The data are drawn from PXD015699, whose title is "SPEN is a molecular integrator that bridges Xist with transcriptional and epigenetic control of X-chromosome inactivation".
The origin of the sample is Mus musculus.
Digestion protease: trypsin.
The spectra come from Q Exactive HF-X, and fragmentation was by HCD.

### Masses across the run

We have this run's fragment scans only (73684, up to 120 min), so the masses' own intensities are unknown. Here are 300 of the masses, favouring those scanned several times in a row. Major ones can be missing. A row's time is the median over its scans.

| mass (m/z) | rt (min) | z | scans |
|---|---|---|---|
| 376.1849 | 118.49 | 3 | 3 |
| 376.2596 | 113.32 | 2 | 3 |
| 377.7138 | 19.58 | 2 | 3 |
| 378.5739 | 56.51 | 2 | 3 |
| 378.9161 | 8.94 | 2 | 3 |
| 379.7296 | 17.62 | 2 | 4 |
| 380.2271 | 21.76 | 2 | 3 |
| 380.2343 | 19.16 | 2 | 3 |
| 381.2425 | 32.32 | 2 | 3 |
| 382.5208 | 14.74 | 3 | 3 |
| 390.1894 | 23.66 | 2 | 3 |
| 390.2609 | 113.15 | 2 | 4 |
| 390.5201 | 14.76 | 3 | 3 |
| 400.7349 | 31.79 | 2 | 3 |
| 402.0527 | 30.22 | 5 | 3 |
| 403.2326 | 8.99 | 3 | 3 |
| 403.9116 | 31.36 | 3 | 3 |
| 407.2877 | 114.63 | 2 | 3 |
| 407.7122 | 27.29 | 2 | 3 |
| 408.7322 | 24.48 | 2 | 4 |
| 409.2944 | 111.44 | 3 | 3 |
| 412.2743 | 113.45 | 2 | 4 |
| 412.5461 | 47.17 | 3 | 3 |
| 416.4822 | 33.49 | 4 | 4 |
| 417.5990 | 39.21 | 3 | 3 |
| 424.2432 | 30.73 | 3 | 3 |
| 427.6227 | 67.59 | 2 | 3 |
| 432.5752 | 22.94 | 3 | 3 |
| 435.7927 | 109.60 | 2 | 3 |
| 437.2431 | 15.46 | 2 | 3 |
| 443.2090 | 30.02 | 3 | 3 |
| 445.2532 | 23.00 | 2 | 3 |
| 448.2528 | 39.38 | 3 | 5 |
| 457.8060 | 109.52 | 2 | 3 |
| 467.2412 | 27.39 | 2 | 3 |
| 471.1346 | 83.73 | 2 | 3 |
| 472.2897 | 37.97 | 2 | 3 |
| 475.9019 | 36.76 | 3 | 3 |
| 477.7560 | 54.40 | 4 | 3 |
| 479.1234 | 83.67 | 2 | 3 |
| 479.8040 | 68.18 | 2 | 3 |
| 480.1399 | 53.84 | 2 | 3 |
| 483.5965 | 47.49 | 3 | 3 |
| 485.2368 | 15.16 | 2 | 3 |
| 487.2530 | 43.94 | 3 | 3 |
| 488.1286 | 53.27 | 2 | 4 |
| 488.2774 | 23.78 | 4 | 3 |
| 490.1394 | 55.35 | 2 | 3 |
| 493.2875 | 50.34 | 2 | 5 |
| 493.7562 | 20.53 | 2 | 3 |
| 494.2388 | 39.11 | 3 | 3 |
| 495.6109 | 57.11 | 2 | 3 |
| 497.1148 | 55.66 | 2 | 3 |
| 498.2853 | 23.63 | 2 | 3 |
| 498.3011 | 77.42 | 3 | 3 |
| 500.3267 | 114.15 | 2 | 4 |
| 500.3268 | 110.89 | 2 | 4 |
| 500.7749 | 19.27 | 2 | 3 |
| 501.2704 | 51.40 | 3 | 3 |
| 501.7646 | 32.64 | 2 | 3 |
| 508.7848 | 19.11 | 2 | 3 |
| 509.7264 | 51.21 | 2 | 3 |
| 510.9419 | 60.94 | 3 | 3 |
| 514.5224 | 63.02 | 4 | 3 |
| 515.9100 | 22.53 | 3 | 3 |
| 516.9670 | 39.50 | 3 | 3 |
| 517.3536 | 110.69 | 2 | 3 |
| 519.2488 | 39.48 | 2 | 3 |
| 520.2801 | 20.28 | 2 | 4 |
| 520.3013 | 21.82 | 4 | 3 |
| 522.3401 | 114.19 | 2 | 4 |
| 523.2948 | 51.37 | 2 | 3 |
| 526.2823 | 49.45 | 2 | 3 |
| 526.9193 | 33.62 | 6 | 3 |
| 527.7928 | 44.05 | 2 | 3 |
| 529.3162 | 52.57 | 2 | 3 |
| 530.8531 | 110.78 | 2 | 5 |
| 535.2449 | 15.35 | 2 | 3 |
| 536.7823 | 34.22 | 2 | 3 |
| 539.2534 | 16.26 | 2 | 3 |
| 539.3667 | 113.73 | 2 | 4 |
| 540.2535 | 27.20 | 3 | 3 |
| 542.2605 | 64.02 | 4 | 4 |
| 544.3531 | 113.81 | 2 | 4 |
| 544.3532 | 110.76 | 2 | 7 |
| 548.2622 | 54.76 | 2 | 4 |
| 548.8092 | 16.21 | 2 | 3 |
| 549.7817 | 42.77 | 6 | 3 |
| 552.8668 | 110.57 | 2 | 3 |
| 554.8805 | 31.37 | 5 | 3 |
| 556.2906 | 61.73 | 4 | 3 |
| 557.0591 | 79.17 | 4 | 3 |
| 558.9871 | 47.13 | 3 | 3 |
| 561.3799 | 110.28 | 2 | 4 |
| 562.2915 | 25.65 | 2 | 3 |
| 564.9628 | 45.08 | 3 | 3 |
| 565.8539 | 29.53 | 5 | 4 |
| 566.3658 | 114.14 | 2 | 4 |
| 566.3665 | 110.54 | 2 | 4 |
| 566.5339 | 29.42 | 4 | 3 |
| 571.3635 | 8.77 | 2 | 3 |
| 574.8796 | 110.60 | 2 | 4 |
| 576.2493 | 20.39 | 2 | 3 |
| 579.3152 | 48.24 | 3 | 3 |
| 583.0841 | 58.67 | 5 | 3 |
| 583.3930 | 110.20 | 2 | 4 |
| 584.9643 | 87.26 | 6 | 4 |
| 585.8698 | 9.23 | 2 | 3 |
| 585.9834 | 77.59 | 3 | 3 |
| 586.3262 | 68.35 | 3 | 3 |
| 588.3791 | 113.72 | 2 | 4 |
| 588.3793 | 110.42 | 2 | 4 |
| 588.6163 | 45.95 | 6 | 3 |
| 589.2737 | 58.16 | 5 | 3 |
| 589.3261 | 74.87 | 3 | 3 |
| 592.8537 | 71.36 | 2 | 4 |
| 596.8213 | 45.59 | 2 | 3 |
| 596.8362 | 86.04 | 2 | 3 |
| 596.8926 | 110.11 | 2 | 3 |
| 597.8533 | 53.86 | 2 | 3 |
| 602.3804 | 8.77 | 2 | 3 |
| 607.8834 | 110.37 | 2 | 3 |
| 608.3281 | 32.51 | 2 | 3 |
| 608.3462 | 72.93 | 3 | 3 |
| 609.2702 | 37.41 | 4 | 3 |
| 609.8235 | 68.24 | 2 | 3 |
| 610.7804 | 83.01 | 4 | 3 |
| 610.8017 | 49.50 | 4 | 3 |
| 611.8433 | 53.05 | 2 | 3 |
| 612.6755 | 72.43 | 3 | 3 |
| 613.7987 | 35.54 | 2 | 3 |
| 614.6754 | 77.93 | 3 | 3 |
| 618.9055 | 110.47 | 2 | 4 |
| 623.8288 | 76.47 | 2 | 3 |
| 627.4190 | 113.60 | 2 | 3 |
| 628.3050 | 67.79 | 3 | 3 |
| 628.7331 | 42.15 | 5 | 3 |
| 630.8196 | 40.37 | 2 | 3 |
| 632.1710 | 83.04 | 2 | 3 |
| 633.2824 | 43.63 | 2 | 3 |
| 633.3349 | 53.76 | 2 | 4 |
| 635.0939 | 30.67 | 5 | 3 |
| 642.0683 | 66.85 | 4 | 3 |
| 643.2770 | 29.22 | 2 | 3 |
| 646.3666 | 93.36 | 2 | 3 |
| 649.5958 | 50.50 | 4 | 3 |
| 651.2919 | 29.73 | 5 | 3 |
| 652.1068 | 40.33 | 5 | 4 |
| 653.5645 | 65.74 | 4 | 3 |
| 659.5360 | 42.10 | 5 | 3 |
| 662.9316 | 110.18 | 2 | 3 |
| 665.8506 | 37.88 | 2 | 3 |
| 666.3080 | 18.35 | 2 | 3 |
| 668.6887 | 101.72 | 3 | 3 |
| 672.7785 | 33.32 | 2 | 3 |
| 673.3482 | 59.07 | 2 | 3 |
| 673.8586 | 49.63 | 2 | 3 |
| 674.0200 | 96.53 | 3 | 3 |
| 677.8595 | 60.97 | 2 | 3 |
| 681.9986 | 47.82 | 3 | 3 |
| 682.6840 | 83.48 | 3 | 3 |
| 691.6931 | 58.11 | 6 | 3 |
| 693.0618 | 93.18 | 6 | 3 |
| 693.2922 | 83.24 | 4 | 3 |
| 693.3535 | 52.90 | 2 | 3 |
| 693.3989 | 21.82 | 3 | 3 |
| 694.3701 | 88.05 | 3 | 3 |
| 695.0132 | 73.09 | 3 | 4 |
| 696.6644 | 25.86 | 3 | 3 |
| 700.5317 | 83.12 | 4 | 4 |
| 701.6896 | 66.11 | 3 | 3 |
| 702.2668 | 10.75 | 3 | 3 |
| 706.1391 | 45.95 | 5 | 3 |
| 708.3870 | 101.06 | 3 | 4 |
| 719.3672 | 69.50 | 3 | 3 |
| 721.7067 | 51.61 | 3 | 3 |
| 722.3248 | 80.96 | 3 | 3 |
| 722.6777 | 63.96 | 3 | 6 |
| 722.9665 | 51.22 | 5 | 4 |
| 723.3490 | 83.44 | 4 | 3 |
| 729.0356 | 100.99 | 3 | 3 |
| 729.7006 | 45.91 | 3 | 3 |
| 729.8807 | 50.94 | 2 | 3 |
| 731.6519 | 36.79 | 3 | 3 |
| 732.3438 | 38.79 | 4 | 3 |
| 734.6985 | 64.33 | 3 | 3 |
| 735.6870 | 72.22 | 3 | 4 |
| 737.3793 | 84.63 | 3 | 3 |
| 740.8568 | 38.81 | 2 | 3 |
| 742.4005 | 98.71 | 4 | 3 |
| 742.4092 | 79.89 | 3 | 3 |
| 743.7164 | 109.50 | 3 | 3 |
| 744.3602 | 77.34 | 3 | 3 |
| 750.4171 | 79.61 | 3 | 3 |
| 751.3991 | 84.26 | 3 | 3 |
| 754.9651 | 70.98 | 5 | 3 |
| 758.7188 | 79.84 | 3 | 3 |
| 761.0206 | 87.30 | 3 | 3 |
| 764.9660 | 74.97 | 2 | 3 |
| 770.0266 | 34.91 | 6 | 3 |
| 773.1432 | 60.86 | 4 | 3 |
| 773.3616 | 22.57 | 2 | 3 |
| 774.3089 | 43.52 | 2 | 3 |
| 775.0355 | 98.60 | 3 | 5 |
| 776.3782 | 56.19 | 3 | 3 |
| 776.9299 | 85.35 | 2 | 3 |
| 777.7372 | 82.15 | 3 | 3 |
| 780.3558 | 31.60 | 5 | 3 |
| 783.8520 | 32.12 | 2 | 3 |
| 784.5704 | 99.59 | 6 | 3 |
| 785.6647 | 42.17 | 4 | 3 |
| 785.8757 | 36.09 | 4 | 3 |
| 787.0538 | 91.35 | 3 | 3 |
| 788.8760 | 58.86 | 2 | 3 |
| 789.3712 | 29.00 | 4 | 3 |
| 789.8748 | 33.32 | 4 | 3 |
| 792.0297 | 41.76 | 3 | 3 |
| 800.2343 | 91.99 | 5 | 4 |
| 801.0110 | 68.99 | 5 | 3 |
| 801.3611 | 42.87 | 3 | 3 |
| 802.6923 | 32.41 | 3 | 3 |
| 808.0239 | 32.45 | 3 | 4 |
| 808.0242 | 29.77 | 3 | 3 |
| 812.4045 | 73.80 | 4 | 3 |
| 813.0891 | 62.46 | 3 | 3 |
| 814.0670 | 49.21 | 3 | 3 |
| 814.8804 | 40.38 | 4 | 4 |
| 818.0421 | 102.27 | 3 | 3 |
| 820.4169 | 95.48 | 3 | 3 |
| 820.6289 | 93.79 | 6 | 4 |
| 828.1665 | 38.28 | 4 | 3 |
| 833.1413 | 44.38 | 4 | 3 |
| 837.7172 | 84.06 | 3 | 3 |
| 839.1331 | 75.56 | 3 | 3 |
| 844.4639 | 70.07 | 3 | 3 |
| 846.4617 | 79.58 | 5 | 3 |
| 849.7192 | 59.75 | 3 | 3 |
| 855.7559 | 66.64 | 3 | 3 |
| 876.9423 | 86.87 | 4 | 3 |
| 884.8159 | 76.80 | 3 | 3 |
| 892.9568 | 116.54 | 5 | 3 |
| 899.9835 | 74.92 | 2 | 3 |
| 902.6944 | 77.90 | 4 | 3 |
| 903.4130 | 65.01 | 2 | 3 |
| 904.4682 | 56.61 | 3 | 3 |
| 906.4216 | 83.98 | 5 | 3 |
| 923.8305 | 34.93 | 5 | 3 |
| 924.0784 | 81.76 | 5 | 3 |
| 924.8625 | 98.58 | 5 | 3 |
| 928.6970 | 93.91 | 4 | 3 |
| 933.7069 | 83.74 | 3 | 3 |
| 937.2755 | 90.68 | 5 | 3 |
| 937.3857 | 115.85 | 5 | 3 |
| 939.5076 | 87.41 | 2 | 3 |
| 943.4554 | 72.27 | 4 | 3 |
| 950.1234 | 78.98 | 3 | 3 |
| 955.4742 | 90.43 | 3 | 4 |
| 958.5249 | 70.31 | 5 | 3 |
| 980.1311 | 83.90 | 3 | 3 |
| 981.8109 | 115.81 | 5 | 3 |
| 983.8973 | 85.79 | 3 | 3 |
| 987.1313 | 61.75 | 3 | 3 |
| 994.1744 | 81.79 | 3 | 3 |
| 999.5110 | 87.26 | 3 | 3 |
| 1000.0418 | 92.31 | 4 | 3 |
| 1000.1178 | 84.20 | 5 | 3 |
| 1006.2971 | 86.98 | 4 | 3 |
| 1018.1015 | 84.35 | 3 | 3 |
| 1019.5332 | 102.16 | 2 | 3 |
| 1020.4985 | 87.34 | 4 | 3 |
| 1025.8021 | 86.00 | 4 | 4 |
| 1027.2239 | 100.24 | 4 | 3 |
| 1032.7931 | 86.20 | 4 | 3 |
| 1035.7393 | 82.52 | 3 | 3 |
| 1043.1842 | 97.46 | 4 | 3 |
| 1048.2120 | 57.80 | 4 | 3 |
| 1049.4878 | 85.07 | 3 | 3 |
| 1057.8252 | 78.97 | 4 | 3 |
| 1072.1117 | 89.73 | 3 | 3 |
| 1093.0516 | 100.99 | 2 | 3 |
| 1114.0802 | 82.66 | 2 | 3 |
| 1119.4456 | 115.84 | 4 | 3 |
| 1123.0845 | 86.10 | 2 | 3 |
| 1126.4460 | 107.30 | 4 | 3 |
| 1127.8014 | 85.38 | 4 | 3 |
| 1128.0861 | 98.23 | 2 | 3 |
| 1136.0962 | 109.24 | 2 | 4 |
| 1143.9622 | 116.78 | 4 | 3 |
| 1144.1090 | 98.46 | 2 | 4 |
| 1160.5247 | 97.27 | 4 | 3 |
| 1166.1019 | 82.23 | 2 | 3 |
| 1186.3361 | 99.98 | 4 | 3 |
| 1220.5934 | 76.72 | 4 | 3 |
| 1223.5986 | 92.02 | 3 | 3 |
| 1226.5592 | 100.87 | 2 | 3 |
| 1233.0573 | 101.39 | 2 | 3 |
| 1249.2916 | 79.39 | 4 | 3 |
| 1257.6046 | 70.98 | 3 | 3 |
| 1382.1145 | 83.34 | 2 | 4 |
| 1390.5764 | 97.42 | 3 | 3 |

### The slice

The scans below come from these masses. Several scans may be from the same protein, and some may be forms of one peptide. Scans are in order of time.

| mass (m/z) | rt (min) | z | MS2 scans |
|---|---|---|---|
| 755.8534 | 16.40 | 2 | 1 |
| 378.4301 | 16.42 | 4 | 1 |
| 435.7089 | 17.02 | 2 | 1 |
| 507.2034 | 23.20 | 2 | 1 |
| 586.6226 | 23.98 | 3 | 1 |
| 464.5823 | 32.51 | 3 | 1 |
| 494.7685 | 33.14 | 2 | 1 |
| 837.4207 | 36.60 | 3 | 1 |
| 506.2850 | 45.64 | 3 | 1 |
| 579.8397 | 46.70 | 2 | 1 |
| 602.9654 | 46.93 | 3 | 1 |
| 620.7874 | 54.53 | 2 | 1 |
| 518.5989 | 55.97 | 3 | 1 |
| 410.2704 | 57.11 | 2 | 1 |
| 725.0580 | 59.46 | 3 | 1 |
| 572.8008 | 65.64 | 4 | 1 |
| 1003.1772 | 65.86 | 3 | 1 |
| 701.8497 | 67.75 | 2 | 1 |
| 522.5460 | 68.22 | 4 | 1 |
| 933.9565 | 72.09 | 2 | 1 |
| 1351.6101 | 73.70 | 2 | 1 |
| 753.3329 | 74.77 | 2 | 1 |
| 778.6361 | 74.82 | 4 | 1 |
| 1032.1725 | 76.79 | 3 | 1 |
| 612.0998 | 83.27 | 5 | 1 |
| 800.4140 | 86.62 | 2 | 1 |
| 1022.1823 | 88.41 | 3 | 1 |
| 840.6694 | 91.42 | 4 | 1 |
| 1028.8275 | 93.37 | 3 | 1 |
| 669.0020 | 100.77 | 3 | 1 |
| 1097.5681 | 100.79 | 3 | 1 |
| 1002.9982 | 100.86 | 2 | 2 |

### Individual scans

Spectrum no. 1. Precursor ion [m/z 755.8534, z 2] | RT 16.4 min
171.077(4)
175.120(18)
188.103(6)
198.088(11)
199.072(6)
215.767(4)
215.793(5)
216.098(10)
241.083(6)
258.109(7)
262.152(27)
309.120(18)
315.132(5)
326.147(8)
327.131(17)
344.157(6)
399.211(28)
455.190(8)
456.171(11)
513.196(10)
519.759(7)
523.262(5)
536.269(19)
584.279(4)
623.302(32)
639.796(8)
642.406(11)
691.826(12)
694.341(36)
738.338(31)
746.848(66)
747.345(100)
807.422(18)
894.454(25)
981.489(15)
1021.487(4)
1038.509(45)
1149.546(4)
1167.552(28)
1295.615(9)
Rank 1: QSQEGSSLASHHSR
Probability correct: 0.99
Interpreted peaks:
175.120  y1
188.103  a2
198.088  b2-H2O
199.072  b2-NH3
216.098  b2
258.109  QE internal
262.152  y2
315.132  QEG internal
326.147  b3-H2O
327.131  b3-NH3
344.157  b3
399.211  y3
455.190  b4-H2O
456.171  b4-NH3
513.196  b5-NH3
519.759  y10++
536.269  y4
584.279  y11++
623.302  y5
639.796  y12-NH3++
691.826  y13++
694.341  y6
746.848  p-H2O++
747.345  p-NH3++
807.422  y7
894.454  y8
981.489  y9
1021.487  y10-NH3
1038.509  y10
1149.546  y11-H2O
1167.552  y11
1295.615  y12

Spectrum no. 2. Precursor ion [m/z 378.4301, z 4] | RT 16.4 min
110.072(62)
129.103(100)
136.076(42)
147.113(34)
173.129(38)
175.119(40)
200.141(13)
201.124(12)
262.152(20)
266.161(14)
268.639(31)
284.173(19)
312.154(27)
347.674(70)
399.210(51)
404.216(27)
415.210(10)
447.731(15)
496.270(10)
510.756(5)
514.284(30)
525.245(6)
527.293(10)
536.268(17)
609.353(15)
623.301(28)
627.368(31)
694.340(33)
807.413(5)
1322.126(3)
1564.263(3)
The same neutral mass as scan 1, in a different charge state and at about the same time. Recurring here: that scan's y1, y2, y3, y4, y5 and y6.
Rank 1: QSQEGSSLASHHSR
Probability correct: 0.99
Interpreted peaks:
110.072  Imm-H
173.129  SL-CO internal
175.119  y1
201.124  SL internal
262.152  y2
268.639  y4++
312.154  y5++
347.674  y6++
399.210  y3
404.216  y7++
447.731  y8++
510.756  y10-H2O++
536.268  y4
623.301  y5
694.340  y6

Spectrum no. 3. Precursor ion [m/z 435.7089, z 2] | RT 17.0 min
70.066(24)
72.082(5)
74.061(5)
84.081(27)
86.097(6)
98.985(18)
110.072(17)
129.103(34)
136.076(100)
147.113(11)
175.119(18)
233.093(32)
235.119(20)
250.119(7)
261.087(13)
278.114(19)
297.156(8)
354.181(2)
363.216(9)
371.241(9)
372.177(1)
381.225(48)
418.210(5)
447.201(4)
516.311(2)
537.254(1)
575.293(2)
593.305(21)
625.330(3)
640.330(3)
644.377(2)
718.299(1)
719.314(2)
Rank 1: YNPDPHK
Probability correct: 0.90
Interpreted peaks:
70.066  Imm-P
84.081  Imm-K-NH3
110.072  Imm-H
129.103  y1-H2O
136.076  Imm-Y
147.113  y1
235.119  PH internal
250.119  a2
261.087  b2-NH3
278.114  b2
297.156  y5++
354.181  y6++
363.216  y3-H2O
381.225  y3
447.201  PDPH internal
575.293  y5-H2O
593.305  y5

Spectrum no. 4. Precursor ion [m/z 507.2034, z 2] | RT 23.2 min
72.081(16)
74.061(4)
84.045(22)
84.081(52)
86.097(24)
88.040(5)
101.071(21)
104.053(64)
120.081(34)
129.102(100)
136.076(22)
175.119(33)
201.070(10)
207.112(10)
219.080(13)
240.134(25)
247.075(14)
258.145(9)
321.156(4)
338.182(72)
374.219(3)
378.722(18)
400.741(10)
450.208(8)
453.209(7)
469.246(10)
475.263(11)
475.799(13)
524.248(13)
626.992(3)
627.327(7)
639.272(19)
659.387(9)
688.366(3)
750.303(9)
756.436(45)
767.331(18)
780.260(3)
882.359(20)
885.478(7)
Rank 1: MDQDADYR
Probability correct: 0.99
Interpreted peaks:
84.045  Imm-Q-NH3
88.040  Imm-D
101.071  Imm-Q
104.053  Imm-M
136.076  Imm-Y
175.119  y1
219.080  a2
247.075  b2
321.156  y2-NH3
338.182  y2
453.209  y3
524.248  y4
639.272  y5
750.303  y6-NH3
767.331  y6
882.359  y7
Apparently also in the isolation window: KEPALTAAGR (2+), giving b2 258.145, y5 475.263, y7 659.387, y8 756.436, y9 885.478

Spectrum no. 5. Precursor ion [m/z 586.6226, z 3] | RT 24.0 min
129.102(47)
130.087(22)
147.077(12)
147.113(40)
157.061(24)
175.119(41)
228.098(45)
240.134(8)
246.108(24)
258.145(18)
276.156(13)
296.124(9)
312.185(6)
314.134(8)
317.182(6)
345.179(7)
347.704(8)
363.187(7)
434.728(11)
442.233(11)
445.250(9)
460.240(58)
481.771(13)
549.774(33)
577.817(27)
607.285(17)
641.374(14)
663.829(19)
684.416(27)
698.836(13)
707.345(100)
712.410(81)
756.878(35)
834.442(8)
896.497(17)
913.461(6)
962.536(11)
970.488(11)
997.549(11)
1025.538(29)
Rank 1: SSAVSLDTEHAGTNGRR
Probability correct: 0.90
Interpreted peaks:
147.077  a2
157.061  b2-H2O
175.119  y1
228.098  b3-H2O
240.134  SAV-H2O internal
246.108  b3
258.145  SAV internal
317.182  a4
345.179  b4
434.728  y8++
549.774  y10++
607.285  y11++
663.829  y12++
698.836  y13-NH3++
707.345  y13++
756.878  y14++

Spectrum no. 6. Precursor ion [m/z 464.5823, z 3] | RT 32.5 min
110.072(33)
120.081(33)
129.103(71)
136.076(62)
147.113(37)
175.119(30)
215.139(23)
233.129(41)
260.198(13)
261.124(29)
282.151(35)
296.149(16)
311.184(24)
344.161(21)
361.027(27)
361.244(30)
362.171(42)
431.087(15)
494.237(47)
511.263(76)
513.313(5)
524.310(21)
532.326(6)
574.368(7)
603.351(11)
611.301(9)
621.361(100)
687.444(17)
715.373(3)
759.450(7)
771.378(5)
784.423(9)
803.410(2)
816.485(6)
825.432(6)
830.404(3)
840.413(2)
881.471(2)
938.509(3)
Rank 1: KNPNGPYPYTLK
Probability correct: 0.99
Interpreted peaks:
129.103  y1-H2O
136.076  Imm-Y
147.113  y1
215.139  TL internal
233.129  PY-CO internal
260.198  y2
261.124  PY internal
296.149  b6-NH3++
311.184  y5++
344.161  PYT-H2O internal
361.244  y3
362.171  PYT internal
494.237  b5-NH3
511.263  b5
524.310  y4
603.351  y5-H2O
621.361  y5
771.378  b7
784.423  y6
881.471  y7
938.509  y8

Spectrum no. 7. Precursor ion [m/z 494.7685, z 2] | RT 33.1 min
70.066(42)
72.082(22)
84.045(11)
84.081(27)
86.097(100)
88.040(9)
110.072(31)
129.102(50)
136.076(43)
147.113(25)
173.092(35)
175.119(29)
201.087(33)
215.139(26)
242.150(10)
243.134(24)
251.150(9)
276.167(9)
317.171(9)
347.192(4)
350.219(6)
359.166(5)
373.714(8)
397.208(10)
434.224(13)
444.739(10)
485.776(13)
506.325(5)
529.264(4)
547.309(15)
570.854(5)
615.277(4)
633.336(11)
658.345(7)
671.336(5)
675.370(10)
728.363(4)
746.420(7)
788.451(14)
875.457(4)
Rank 1: AELQLSAEK
Probability correct: 0.99
Interpreted peaks:
84.045  Imm-E-H2O
84.081  Imm-K-NH3
86.097  Imm-L/I
129.102  y1-H2O
147.113  y1
173.092  a2
201.087  b2
347.192  y3
434.224  y4
547.309  y5
658.345  y6-NH3
675.370  y6
788.451  y7

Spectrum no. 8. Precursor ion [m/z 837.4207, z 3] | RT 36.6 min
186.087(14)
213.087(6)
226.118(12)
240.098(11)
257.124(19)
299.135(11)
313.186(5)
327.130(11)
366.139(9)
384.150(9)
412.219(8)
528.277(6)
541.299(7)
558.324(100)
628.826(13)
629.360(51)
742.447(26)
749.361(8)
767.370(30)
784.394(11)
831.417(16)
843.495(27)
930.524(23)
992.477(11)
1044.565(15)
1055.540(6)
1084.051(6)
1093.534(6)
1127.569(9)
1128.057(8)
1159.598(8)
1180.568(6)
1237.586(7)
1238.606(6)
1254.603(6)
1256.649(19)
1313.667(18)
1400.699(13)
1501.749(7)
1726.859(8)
Rank 1: QGASGPSKAPQTSGPDNSTLAPSNLK
Probability correct: 0.99
Interpreted peaks:
186.087  b2
213.087  PD internal
226.118  PQ internal
240.098  b3-NH3
257.124  b3
299.135  PSN internal
313.186  PSK internal
327.130  b4-NH3
384.150  b5-NH3
412.219  PSNL internal
541.299  y5-NH3
558.324  y5
628.826  y12++
629.360  y6
742.447  y7
767.370  b9-NH3
784.394  b9
831.417  p-H2O+++
843.495  y8
930.524  y9
992.477  b11-NH3
1044.565  y10
1055.540  y21++
1084.051  y22++
1093.534  b12-NH3
1127.569  y23++
1159.598  y11
1180.568  b13-NH3
1237.586  b14-NH3
1254.603  b14
1256.649  y12
1313.667  y13
1400.699  y14
1501.749  y15
1726.859  y17

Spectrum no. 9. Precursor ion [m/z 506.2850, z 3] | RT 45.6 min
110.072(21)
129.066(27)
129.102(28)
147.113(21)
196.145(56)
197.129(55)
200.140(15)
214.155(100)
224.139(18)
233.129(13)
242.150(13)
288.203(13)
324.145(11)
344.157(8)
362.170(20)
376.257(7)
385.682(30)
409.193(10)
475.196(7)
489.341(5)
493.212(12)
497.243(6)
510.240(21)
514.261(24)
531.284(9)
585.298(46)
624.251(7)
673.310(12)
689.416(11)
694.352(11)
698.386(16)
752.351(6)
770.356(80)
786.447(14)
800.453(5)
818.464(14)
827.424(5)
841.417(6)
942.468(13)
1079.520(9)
Rank 1: RELDAIEAELTKK as its M+1 isotope
Probability correct: 0.99
Interpreted peaks:
129.102  y1-H2O
147.113  y1
376.257  y3
489.341  y4
497.243  b4-NH3
514.261  b4
585.298  b5
689.416  y6
698.386  b6
800.453  y7-H2O
818.464  y7
827.424  b7

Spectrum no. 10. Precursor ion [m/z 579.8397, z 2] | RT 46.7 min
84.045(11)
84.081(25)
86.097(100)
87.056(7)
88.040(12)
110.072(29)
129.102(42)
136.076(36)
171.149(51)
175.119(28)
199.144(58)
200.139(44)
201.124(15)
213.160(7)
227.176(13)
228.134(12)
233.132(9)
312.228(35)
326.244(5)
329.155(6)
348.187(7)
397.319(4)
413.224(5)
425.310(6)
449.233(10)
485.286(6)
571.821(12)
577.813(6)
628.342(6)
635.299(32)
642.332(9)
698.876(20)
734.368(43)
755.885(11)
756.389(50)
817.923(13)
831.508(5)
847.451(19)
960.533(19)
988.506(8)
Rank 1: VVLIVGETGSGK
Probability correct: 0.99
Interpreted peaks:
84.045  Imm-E-H2O
84.081  Imm-K-NH3
86.097  Imm-L/I
129.102  y1-H2O
171.149  a2
199.144  b2
213.160  VL internal
227.176  LI internal
312.228  b3
326.244  VLI internal
348.187  y4
397.319  a4
425.310  b4
449.233  y5
635.299  y7
734.368  y8
847.451  y9
960.533  y10

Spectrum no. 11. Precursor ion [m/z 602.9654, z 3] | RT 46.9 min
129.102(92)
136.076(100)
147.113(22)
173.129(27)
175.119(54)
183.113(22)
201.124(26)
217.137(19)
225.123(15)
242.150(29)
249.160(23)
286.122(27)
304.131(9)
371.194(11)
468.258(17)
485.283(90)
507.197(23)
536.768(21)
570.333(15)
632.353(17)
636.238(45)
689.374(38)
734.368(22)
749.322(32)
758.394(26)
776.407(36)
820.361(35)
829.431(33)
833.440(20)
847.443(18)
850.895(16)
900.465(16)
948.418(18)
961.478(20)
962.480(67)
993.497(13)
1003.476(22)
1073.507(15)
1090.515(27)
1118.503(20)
Rank 1: YLKPSQAAQAIENCDR
Probability correct: 0.90
Interpreted peaks:
136.076  Imm-Y
175.119  y1
249.160  a2
507.197  y4
636.238  y5
749.322  y6
820.361  y7
948.418  y8

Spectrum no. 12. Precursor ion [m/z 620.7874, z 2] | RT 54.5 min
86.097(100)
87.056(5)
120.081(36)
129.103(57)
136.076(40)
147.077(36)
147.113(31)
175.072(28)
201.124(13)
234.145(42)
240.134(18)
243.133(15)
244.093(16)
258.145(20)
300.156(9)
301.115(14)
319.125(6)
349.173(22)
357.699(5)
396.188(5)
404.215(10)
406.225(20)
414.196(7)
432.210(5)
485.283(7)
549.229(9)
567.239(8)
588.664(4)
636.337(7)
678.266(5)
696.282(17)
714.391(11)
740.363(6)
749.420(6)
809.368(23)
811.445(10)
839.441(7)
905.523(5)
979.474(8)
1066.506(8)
Rank 1: SSSGLLEW(+31.99)DSK
Probability correct: 0.90
Interpreted peaks:
86.097  Imm-L/I
129.103  y1-H2O
147.077  a2
147.113  y1
175.072  b2
234.145  y2
240.134  SGL-H2O internal
243.133  LE internal
244.093  b3-H2O
258.145  SGL internal
301.115  b4-H2O
319.125  b4
349.173  y3
404.215  a5
414.196  b5-H2O
432.210  b5
549.229  y4-H2O
567.239  y4
696.282  y5
809.368  y6
979.474  y8
1066.506  y9

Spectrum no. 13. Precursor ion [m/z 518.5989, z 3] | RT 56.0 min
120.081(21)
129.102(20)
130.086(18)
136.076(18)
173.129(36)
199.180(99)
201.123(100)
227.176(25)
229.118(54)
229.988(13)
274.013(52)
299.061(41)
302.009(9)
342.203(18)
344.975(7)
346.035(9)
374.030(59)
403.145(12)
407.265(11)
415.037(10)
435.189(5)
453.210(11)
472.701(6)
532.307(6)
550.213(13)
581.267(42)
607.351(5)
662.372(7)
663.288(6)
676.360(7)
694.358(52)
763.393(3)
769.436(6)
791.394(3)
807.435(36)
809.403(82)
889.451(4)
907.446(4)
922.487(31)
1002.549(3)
Rank 1: SLGFLESGSGSGGGTLK
Probability correct: 0.90
Interpreted peaks:
120.081  Imm-F
129.102  y1-H2O
130.086  y1-NH3
173.129  a2
201.123  b2
532.307  y6
676.360  y8
763.393  y9
791.394  b8
907.446  y11
Apparently also in the isolation window: ILDSAEFIK (2+), giving b2 227.176, b3 342.203, y3 407.265, y7 809.403, y8 922.487

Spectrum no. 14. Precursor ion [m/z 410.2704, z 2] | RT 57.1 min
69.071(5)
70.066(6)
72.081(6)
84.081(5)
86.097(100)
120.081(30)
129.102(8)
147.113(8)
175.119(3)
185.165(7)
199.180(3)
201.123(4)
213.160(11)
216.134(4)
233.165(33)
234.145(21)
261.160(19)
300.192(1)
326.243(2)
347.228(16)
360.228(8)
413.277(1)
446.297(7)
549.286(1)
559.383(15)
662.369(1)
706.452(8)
Rank 1: IFLVISK
Probability correct: 0.99
Interpreted peaks:
72.081  Imm-V
84.081  Imm-K-NH3
86.097  Imm-L/I
120.081  Imm-F
129.102  y1-H2O
147.113  y1
185.165  LV-CO internal
201.123  IS internal
213.160  LV internal
216.134  y2-H2O
233.165  a2
234.145  y2
261.160  b2
300.192  VIS internal
326.243  LVI internal
347.228  y3
360.228  FLV internal
413.277  LVIS internal
446.297  y4
559.383  y5
706.452  y6

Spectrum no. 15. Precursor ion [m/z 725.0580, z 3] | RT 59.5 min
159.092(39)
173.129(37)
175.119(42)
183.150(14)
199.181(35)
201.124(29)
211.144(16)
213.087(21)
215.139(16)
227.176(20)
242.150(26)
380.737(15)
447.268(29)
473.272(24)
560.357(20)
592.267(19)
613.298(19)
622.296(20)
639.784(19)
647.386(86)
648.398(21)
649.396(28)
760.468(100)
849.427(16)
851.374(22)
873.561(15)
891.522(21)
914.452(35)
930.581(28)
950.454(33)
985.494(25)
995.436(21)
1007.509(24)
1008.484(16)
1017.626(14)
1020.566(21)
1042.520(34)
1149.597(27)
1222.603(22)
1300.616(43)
Rank 1: SLDRALEEAGNSGILSLSGRK
Probability correct: 0.99
Interpreted peaks:
173.129  a2
199.181  IL-CO internal
201.124  b2
227.176  IL internal
380.737  y7++
447.268  y4
560.357  y5
613.298  b12-H2O++
622.296  b12++
647.386  y6
760.468  y7
873.561  y8
914.452  b8
930.581  y9
985.494  b9
1042.520  b10
1300.616  b13

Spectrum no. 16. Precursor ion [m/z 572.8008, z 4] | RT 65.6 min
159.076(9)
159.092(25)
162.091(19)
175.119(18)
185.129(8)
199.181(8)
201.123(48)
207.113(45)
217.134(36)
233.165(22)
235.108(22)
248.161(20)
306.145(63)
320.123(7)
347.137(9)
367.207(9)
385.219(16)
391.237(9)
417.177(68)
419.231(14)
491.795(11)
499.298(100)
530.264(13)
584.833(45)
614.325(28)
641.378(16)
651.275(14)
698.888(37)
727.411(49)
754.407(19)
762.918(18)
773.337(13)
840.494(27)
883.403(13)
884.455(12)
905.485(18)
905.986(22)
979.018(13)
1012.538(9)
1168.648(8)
Rank 1: FSPFGDIQDIWVVRDKHTK
Probability correct: 0.99
Interpreted peaks:
159.092  Imm-W
207.113  a2
235.108  b2
248.161  y2
320.123  FGD internal
367.207  y3-H2O
385.219  y3
417.177  PFGD internal
491.795  y8++
499.298  VRDK internal
530.264  PFGDI internal
584.833  y9++
641.378  y10++
651.275  b6
698.888  y11++
754.407  y12-NH3++
762.918  y12++
905.485  y15++
905.986  y15++ iso1
979.018  y16++
1168.648  y9

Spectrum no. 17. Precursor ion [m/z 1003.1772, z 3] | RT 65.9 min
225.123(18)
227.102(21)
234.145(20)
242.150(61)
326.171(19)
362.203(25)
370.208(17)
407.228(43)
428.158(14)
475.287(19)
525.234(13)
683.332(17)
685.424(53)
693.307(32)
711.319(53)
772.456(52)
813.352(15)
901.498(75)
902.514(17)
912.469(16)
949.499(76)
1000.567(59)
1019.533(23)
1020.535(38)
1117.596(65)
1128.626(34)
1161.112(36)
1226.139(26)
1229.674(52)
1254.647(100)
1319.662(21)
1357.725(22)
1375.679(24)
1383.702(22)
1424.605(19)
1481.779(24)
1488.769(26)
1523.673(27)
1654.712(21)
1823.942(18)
Rank 1: LQQGMESPVTINEVVQPHAPGSISTPYK
Probability correct: 0.90
Interpreted peaks:
225.123  b2-NH3
242.150  b2
370.208  b3
407.228  y3
912.469  y17++
949.499  y9
1019.533  y19++
1020.535  y10
1117.596  y21++
1161.112  y22++
1254.647  y12
1319.662  y25++
1383.702  y26++
1481.779  y14
1823.942  y17

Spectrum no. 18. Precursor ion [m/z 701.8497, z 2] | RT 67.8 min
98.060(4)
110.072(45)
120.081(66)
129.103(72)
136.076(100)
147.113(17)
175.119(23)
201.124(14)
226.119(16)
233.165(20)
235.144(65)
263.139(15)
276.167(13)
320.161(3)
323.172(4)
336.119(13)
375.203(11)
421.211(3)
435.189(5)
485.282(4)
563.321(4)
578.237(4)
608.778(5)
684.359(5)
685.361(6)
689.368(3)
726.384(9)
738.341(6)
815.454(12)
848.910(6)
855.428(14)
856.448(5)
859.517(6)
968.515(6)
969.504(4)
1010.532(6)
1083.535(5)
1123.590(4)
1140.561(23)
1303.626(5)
Rank 1: VYGDIEYCSIIK
Probability correct: 0.99
Interpreted peaks:
129.103  y1-H2O
136.076  Imm-Y
147.113  y1
201.124  SI internal
235.144  a2
263.139  b2
320.161  b3
336.119  YGD internal
435.189  b4
563.321  y5
726.384  y6
855.428  y7
968.515  y8
1083.535  y9
1140.561  y10
1303.626  y11

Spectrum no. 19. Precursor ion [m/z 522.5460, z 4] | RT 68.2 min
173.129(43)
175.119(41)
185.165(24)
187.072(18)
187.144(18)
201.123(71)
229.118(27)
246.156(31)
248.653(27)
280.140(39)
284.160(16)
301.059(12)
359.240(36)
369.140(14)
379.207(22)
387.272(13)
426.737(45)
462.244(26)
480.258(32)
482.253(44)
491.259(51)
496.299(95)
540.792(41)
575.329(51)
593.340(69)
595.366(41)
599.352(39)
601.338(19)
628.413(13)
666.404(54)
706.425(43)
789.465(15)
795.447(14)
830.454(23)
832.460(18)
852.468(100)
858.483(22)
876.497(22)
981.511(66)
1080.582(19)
Rank 1: AAHVTLLTSLVEGEAVHLAR
Probability correct: 0.99
Interpreted peaks:
173.129  VT-CO internal
175.119  y1
187.072  EG internal
201.123  VT internal
229.118  VE internal
246.156  y2
248.653  y4++
280.140  b3
359.240  y3
379.207  b4
426.737  y8++
462.244  b5-H2O
480.258  b5
482.253  y9-H2O++
491.259  y9++
496.299  y4
540.792  y10++
575.329  b6-H2O
593.340  b6
595.366  y5
666.404  y6
706.425  b7
789.465  b8-H2O
795.447  y7
852.468  y8
876.497  b9-H2O
981.511  y9
1080.582  y10

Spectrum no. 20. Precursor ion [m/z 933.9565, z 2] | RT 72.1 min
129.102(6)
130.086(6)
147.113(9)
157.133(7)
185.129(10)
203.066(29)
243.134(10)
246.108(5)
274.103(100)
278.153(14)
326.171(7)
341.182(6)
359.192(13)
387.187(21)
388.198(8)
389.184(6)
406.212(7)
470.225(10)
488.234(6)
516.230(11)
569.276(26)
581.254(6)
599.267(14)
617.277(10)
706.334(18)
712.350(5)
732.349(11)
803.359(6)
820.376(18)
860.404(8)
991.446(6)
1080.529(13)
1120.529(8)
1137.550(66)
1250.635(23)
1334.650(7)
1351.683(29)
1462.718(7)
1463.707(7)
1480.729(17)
Rank 1: SDALETLGFLNHYQMK
Probability correct: 0.99
Interpreted peaks:
129.102  y1-H2O
130.086  y1-NH3
147.113  y1
157.133  AL-CO internal
185.129  AL internal
203.066  b2
243.134  LE internal
246.108  a3
274.103  b3
278.153  y2
359.192  a4
387.187  b4
388.198  y3-H2O
389.184  y3-NH3
406.212  y3
488.234  a5
516.230  b5
569.276  y4
599.267  b6-H2O
617.277  b6
706.334  y5
712.350  b7-H2O
732.349  y12-NH3++
820.376  y6
1080.529  y8
1120.529  y9-NH3
1137.550  y9
1250.635  y10
1334.650  y11-NH3
1351.683  y11
1462.718  y12-H2O
1463.707  y12-NH3
1480.729  y12

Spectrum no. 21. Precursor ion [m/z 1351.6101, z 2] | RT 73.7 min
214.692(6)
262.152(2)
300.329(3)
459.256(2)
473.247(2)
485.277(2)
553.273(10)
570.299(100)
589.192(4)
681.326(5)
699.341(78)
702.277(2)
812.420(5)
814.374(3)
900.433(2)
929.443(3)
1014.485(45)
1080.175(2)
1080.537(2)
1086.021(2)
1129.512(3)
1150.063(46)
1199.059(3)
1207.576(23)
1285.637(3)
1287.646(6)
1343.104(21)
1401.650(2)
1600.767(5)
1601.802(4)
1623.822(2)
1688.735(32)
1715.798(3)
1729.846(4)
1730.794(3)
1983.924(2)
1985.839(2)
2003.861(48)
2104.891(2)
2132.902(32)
Rank 1: (+42.01)-MDDAGGLGGSGGFRPGVDSLDEPPNSR
Probability correct: 0.99
Interpreted peaks:
262.152  y2
473.247  y4
553.273  y5-NH3
570.299  y5
589.192  b6
681.326  y6-H2O
699.341  y6
702.277  b7
814.374  y7
900.433  y17++
1014.485  y9
1086.021  y22++
1129.512  y10
1150.063  y24++
1199.059  y25-NH3++
1207.576  y25++
1343.104  p-NH3++
1688.735  b18
1983.924  y20-NH3
2003.861  b21
2132.902  b22

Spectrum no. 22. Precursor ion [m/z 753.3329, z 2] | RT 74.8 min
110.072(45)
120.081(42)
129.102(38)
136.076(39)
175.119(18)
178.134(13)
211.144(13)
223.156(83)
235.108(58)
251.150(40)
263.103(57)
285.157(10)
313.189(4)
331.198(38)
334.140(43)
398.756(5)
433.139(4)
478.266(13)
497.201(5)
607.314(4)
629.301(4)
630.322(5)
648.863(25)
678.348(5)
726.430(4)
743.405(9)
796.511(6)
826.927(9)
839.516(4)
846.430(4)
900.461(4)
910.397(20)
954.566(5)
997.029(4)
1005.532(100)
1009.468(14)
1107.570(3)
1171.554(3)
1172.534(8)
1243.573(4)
Rank 1: DFAYVCEAEFPSK
Probability correct: 0.99
Interpreted peaks:
120.081  Imm-F
129.102  y1-H2O
136.076  Imm-Y
235.108  a2
263.103  b2
313.189  y3-H2O
331.198  y3
334.140  b3
433.139  CEAE internal
478.266  y4
497.201  b4
607.314  y5
678.348  y6
910.397  y8
1009.468  y9
1172.534  y10
1243.573  y11

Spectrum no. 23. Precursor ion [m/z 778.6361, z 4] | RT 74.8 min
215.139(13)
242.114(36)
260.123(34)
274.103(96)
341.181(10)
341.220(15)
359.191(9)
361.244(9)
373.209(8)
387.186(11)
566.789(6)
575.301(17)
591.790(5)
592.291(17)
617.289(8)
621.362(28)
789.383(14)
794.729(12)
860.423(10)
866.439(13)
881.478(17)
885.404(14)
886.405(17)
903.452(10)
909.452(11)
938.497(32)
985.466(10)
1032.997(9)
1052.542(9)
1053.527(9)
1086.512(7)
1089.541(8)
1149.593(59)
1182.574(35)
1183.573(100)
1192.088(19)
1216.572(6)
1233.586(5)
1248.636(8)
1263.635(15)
Against scan 6, the neutral mass is about 1719.79 Da heavier. Shared peaks include that scan's y3, y5, y7 and y8.
Rank 1: SDALETLGFLNHYQMKNPNGPYPYTLK
Probability correct: 0.99
Interpreted peaks:
215.139  TL internal
274.103  b3
359.191  a4
361.244  y3
387.186  b4
566.789  y10-NH3++
575.301  y10++
621.362  y5
794.729  y20+++
881.478  y7
938.497  y8
1032.997  y17++
1052.542  y9
1089.541  y18++
1149.593  y10
1182.574  y20-H2O++
1263.635  y11

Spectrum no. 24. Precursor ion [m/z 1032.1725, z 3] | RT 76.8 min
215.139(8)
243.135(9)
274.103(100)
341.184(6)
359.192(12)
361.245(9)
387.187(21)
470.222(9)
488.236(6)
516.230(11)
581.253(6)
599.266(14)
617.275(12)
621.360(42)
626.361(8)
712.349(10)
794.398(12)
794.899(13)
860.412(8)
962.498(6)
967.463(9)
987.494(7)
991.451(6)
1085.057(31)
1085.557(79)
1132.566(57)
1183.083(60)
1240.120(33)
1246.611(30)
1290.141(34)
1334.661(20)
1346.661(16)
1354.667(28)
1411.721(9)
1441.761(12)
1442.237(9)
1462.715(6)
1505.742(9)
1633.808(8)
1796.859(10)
Compared with scan 23, this peptide measures about 17.02 Da lighter. The peaks in common include that scan's b3, b4, y3 and y5. Moved by the same mass: that scan's y10 to 1132.566, y11 to 1246.611.
Rank 1: SDALETLGFLNHYQMKNPN(-17.03)GPYPYTLK
Probability correct: 0.70
Interpreted peaks:
215.139  TL internal
243.135  LE internal
274.103  b3
359.192  a4
361.245  y3
387.187  b4
488.236  a5
516.230  b5
599.266  b6-H2O
617.275  b6
621.360  y5
712.349  b7-H2O
967.463  y16++
1132.566  y10
1183.083  y20++
1246.611  y11
1290.141  y22++
1354.667  y23++
1505.742  y13
1633.808  y14
1796.859  y15

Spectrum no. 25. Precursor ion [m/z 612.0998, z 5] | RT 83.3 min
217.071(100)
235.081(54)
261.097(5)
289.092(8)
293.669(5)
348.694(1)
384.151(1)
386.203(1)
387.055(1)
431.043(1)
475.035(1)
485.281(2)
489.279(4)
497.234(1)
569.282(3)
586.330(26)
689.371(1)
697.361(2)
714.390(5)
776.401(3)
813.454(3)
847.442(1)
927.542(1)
Rank 1: SSSGLLEWDSKSDALETLGFLNHYQMK
Probability correct: 0.60
Interpreted peaks:
569.282  y4

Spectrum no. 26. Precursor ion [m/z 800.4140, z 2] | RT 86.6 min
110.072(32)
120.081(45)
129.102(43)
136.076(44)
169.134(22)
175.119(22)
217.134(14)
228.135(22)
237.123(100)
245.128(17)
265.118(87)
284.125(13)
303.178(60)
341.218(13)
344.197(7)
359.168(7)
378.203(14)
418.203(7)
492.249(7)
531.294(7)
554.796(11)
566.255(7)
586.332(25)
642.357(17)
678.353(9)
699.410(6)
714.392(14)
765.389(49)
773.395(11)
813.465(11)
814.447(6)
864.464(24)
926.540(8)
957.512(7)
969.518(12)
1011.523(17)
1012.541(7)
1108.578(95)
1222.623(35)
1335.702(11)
Rank 1: TYINPFVSFIDQR
Probability correct: 0.99
Interpreted peaks:
120.081  Imm-F
136.076  Imm-Y
175.119  y1
217.134  PF-CO internal
228.135  IN internal
237.123  a2
245.128  PF internal
265.118  b2
303.178  y2
344.197  PFV internal
378.203  b3
418.203  y3
492.249  b4
531.294  y4
554.796  y9++
678.353  y5
765.389  y6
864.464  y7
1011.523  y8
1108.578  y9
1222.623  y10
1335.702  y11

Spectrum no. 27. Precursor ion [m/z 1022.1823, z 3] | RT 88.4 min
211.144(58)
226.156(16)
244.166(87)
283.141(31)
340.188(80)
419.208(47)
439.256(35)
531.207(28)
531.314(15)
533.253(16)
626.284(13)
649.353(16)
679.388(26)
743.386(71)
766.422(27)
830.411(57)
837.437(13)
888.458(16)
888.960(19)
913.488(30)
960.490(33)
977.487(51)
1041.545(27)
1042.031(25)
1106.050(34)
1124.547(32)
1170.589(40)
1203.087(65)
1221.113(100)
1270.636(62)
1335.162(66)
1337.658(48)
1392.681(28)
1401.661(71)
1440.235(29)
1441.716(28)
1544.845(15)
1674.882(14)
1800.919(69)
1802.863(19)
Rank 1: NAPLEVTEENFFEICDELGVKRPTSVK
Probability correct: 0.90
Interpreted peaks:
283.141  b3
340.188  PLE internal
439.256  PLEV internal
531.314  y5
837.437  y15++
960.490  y25+++
1041.545  y18++
1106.050  y19++
1170.589  y20++
1221.113  y21++
1270.636  y22++
1335.162  y23++
1401.661  b25-NH3++
1440.235  y25++
1544.845  y14

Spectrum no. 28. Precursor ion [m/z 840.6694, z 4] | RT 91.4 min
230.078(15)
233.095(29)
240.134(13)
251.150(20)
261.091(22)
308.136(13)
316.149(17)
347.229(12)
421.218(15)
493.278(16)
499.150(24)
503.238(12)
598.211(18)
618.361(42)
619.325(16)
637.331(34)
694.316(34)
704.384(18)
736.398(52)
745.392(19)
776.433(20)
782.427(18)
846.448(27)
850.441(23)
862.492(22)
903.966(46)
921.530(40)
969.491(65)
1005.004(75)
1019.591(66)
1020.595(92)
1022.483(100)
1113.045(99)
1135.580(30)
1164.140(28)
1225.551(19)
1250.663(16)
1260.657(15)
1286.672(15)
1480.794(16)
Rank 1: HLLESGVNDGLSEAMDELDAVQREYQLTVK
Probability correct: 0.90
Interpreted peaks:
230.078  ND internal
251.150  b2
347.229  y3
493.278  b4
503.238  b10-NH3++
619.325  b6-H2O
637.331  b6
736.398  b7
846.448  y14++
850.441  b8
903.966  y15++
969.491  y16++
1005.004  y17++
1022.483  b10
1113.045  y19++
1135.580  b11

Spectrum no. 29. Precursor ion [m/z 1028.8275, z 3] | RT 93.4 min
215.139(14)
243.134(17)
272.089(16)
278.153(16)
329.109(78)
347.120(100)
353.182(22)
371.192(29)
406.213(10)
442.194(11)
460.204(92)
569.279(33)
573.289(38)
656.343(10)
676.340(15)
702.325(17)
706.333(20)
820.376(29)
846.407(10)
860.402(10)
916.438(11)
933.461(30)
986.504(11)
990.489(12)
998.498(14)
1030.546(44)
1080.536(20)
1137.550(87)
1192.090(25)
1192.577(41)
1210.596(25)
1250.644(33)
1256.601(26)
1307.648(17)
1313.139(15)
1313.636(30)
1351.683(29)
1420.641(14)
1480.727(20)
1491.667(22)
Compared with scan 20, this peptide measures about 1217.56 Da heavier. The peaks in common include that scan's y4, y5, y6, y8, y9, y10, y11 and y12. Moved by the same mass: scan 20's b2 to 1420.641 (b13 here), b3 to 1491.667 (b14 here).
Rank 1: (+27.99)-SSSGLLEWDSKSDALETLGFLNHYQMK
Probability correct: 0.90
Interpreted peaks:
215.139  TL internal
243.134  LE internal
272.089  b3-H2O
278.153  y2
329.109  b4-H2O
347.120  b4
406.213  y3
442.194  b5-H2O
460.204  b5
569.279  y4
573.289  b6
676.340  y11++
702.325  b7
706.333  y5
820.376  y6
916.438  y7-NH3
933.461  y7
990.489  y26+++
1080.536  y8
1137.550  y9
1192.090  y20++
1250.644  y10
1256.601  y21++
1313.139  y22++
1313.636  y22++ iso1
1351.683  y11
1420.641  b13
1480.727  y12
1491.667  b14

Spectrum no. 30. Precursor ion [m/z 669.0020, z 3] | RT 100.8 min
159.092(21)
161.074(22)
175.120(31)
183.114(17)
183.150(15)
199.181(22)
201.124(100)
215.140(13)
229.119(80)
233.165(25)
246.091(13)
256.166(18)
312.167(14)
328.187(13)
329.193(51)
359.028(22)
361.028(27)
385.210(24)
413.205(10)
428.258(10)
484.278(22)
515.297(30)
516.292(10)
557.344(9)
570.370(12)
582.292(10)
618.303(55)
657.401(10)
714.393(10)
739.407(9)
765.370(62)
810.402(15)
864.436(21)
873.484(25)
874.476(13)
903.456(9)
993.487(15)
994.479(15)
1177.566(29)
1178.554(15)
Rank 1: DLVGVVMNPSEVFCSVPGR
Probability correct: 0.99
Interpreted peaks:
175.120  y1
201.124  a2
229.119  b2
246.091  MN internal
256.166  VGV internal
312.167  y3-NH3
328.187  b3
329.193  y3
385.210  b4
413.205  PSEV internal
428.258  y4
484.278  b5
515.297  y5
618.303  y6
714.393  b7
765.370  y7
864.436  y8
993.487  y9
1177.566  y11

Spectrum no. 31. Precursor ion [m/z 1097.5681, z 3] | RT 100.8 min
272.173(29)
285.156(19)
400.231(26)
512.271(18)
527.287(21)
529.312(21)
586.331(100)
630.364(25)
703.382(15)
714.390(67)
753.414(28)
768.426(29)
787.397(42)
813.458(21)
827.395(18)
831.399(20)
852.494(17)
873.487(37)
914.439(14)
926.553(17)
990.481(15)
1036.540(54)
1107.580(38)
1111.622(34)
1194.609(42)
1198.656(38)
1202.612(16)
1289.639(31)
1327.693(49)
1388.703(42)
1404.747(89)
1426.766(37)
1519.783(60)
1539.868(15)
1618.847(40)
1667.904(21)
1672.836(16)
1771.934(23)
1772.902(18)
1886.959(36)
Rank 1: SVSSSLSDARDALVNAVVDPLSAYSSAVASVPR
Probability correct: 0.90
Interpreted peaks:
272.173  y2
285.156  VNA internal
529.312  y5
768.426  y8-H2O
787.397  b16++
873.487  y9
990.481  b10
1036.540  y10
1107.580  y11
1194.609  y12
1289.639  b13
1388.703  b14
1404.747  y14
1519.783  y15
1618.847  y16
1672.836  b17
1771.934  b18
1886.959  b19

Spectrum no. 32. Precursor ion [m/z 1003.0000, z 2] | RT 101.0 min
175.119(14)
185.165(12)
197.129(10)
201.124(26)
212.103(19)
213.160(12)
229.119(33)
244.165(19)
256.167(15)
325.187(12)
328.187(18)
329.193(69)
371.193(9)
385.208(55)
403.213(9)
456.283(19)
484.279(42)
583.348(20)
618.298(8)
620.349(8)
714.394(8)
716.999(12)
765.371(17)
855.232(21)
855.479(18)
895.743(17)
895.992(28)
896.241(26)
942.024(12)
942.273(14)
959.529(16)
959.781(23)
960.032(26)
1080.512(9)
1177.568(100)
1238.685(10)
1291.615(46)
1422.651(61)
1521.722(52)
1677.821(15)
Same neutral mass as scan 30, in a different charge state and at about the same time. Recurring here: that scan's b4, b5, b7, y1, y3, y6, y7 and y11.
Rank 1: DLVGVVMNPSEVFCSVPGR
Probability correct: 0.99
Interpreted peaks:
175.119  y1
185.165  LV-CO internal
197.129  VP internal
201.124  a2
212.103  NP internal
213.160  LV internal
229.119  b2
256.167  VGV internal
328.187  b3
329.193  y3
385.208  b4
456.283  a5
484.279  b5
583.348  b6
618.298  y6
714.394  b7
765.371  y7
1080.512  y10
1177.568  y11
1291.615  y12
1422.651  y13
1521.722  y14
1677.821  y16

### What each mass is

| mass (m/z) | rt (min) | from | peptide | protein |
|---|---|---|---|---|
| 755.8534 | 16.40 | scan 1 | QSQEGSSLASHHSR | Tfap2c |
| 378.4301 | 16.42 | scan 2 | QSQEGSSLASHHSR | Tfap2c |
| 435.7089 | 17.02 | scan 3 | YNPDPHK | Zfp217 |
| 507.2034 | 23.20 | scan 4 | MDQDADYR | Zfp217 |
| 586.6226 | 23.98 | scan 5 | SSAVSLDTEHAGTNGRR | Zfp217 |
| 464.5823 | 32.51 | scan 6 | KNPNGPYPYTLK | Hnrnpl |
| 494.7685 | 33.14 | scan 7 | AELQLSAEK | Haus1 |
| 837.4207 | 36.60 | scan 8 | QGASGPSKAPQTSGPDNSTLAPSNLK | Zfp217 |
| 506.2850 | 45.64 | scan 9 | RELDAIEAELTKK as its M+1 isotope | Haus1 |
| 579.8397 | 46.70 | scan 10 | VVLIVGETGSGK | Ythdc2 |
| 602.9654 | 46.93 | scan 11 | YLKPSQAAQAIENCDR | Rbm45 |
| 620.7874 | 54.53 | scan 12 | SSSGLLEW(+31.99)DSK | Hnrnpl |
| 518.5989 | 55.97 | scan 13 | SLGFLESGSGSGGGTLK | Dnmt3l |
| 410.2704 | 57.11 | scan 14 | IFLVISK | Rbm45 |
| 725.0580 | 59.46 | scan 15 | SLDRALEEAGNSGILSLSGRK | Lrch2 |
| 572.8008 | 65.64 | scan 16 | FSPFGDIQDIWVVRDKHTK | Rbm45 |
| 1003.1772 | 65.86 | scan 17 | LQQGMESPVTINEVVQPHAPGSISTPYK | Zfp217 |
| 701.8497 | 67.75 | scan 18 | VYGDIEYCSIIK | Rbm45 |
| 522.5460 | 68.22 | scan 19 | AAHVTLLTSLVEGEAVHLAR | Tfap2c |
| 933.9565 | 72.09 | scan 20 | SDALETLGFLNHYQMK | Hnrnpl |
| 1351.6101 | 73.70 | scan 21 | (+42.01)-MDDAGGLGGSGGFRPGVDSLDEPPNSR | Rbm45 |
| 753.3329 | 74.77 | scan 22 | DFAYVCEAEFPSK | Tfap2c |
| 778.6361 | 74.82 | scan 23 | SDALETLGFLNHYQMKNPNGPYPYTLK | Hnrnpl |
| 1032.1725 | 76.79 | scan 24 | SDALETLGFLNHYQMKNPN(-17.03)GPYPYTLK (uncertain) | Hnrnpl, if the peptide is right |
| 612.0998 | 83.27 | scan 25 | SSSGLLEWDSKSDALETLGFLNHYQMK (uncertain) | Hnrnpl, if the peptide is right |
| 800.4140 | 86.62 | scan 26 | TYINPFVSFIDQR | Sec24b |
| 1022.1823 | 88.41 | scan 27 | NAPLEVTEENFFEICDELGVKRPTSVK | Hnrnpl |
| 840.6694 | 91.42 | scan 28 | HLLESGVNDGLSEAMDELDAVQREYQLTVK | Ndc80 |
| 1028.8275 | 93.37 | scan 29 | (+27.99)-SSSGLLEWDSKSDALETLGFLNHYQMK | Hnrnpl |
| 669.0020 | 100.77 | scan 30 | DLVGVVMNPSEVFCSVPGR | Tfap2c |
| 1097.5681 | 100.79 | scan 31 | SVSSSLSDARDALVNAVVDPLSAYSSAVASVPR | Sec24b |
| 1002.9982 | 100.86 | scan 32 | DLVGVVMNPSEVFCSVPGR | Tfap2c |

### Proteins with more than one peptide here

- Scans 1, 2, 19, 22, 30 and 32: 4 peptides of Transcription factor AP-2 gamma (Tfap2c, Q61312). These scans cover residues 107-120, 211-229 and 295-327 of its 449 residues.
- Scans 3, 4, 5, 8 and 17: 5 peptides of Zinc finger protein 217 (Zfp217, Q3U0X6). These scans cover residues 181-208, 662-669, 729-735, 788-813 and 915-931 of its 1041 residues.
- Scans 6, 12, 20, 23, 27 and 29: 6 peptides of Heterogeneous nuclear ribonucleoprotein L (Hnrnpl, Q8R081). These scans cover residues 504-530 and 539-576 of its 586 residues. Scans 24 and 25 may belong here too.
- Scans 7 and 9: 2 peptides of HAUS augmin-like complex subunit 1 (Haus1, Q8BHX1). These scans cover residues 164-172 and 260-272 of its 278 residues.
- Scans 11, 14, 16, 18 and 21: 5 peptides of RNA-binding protein 45 (Rbm45, Q8BHN5). These scans cover residues 1-34, 45-63, 142-153 and 168-183 of its 476 residues.
- Scans 26 and 31: 2 peptides of SEC24 homolog B, COPII coat complex component (Sec24b, Q80ZX0). These scans cover residues 593-605 and 1013-1045 of its 1251 residues.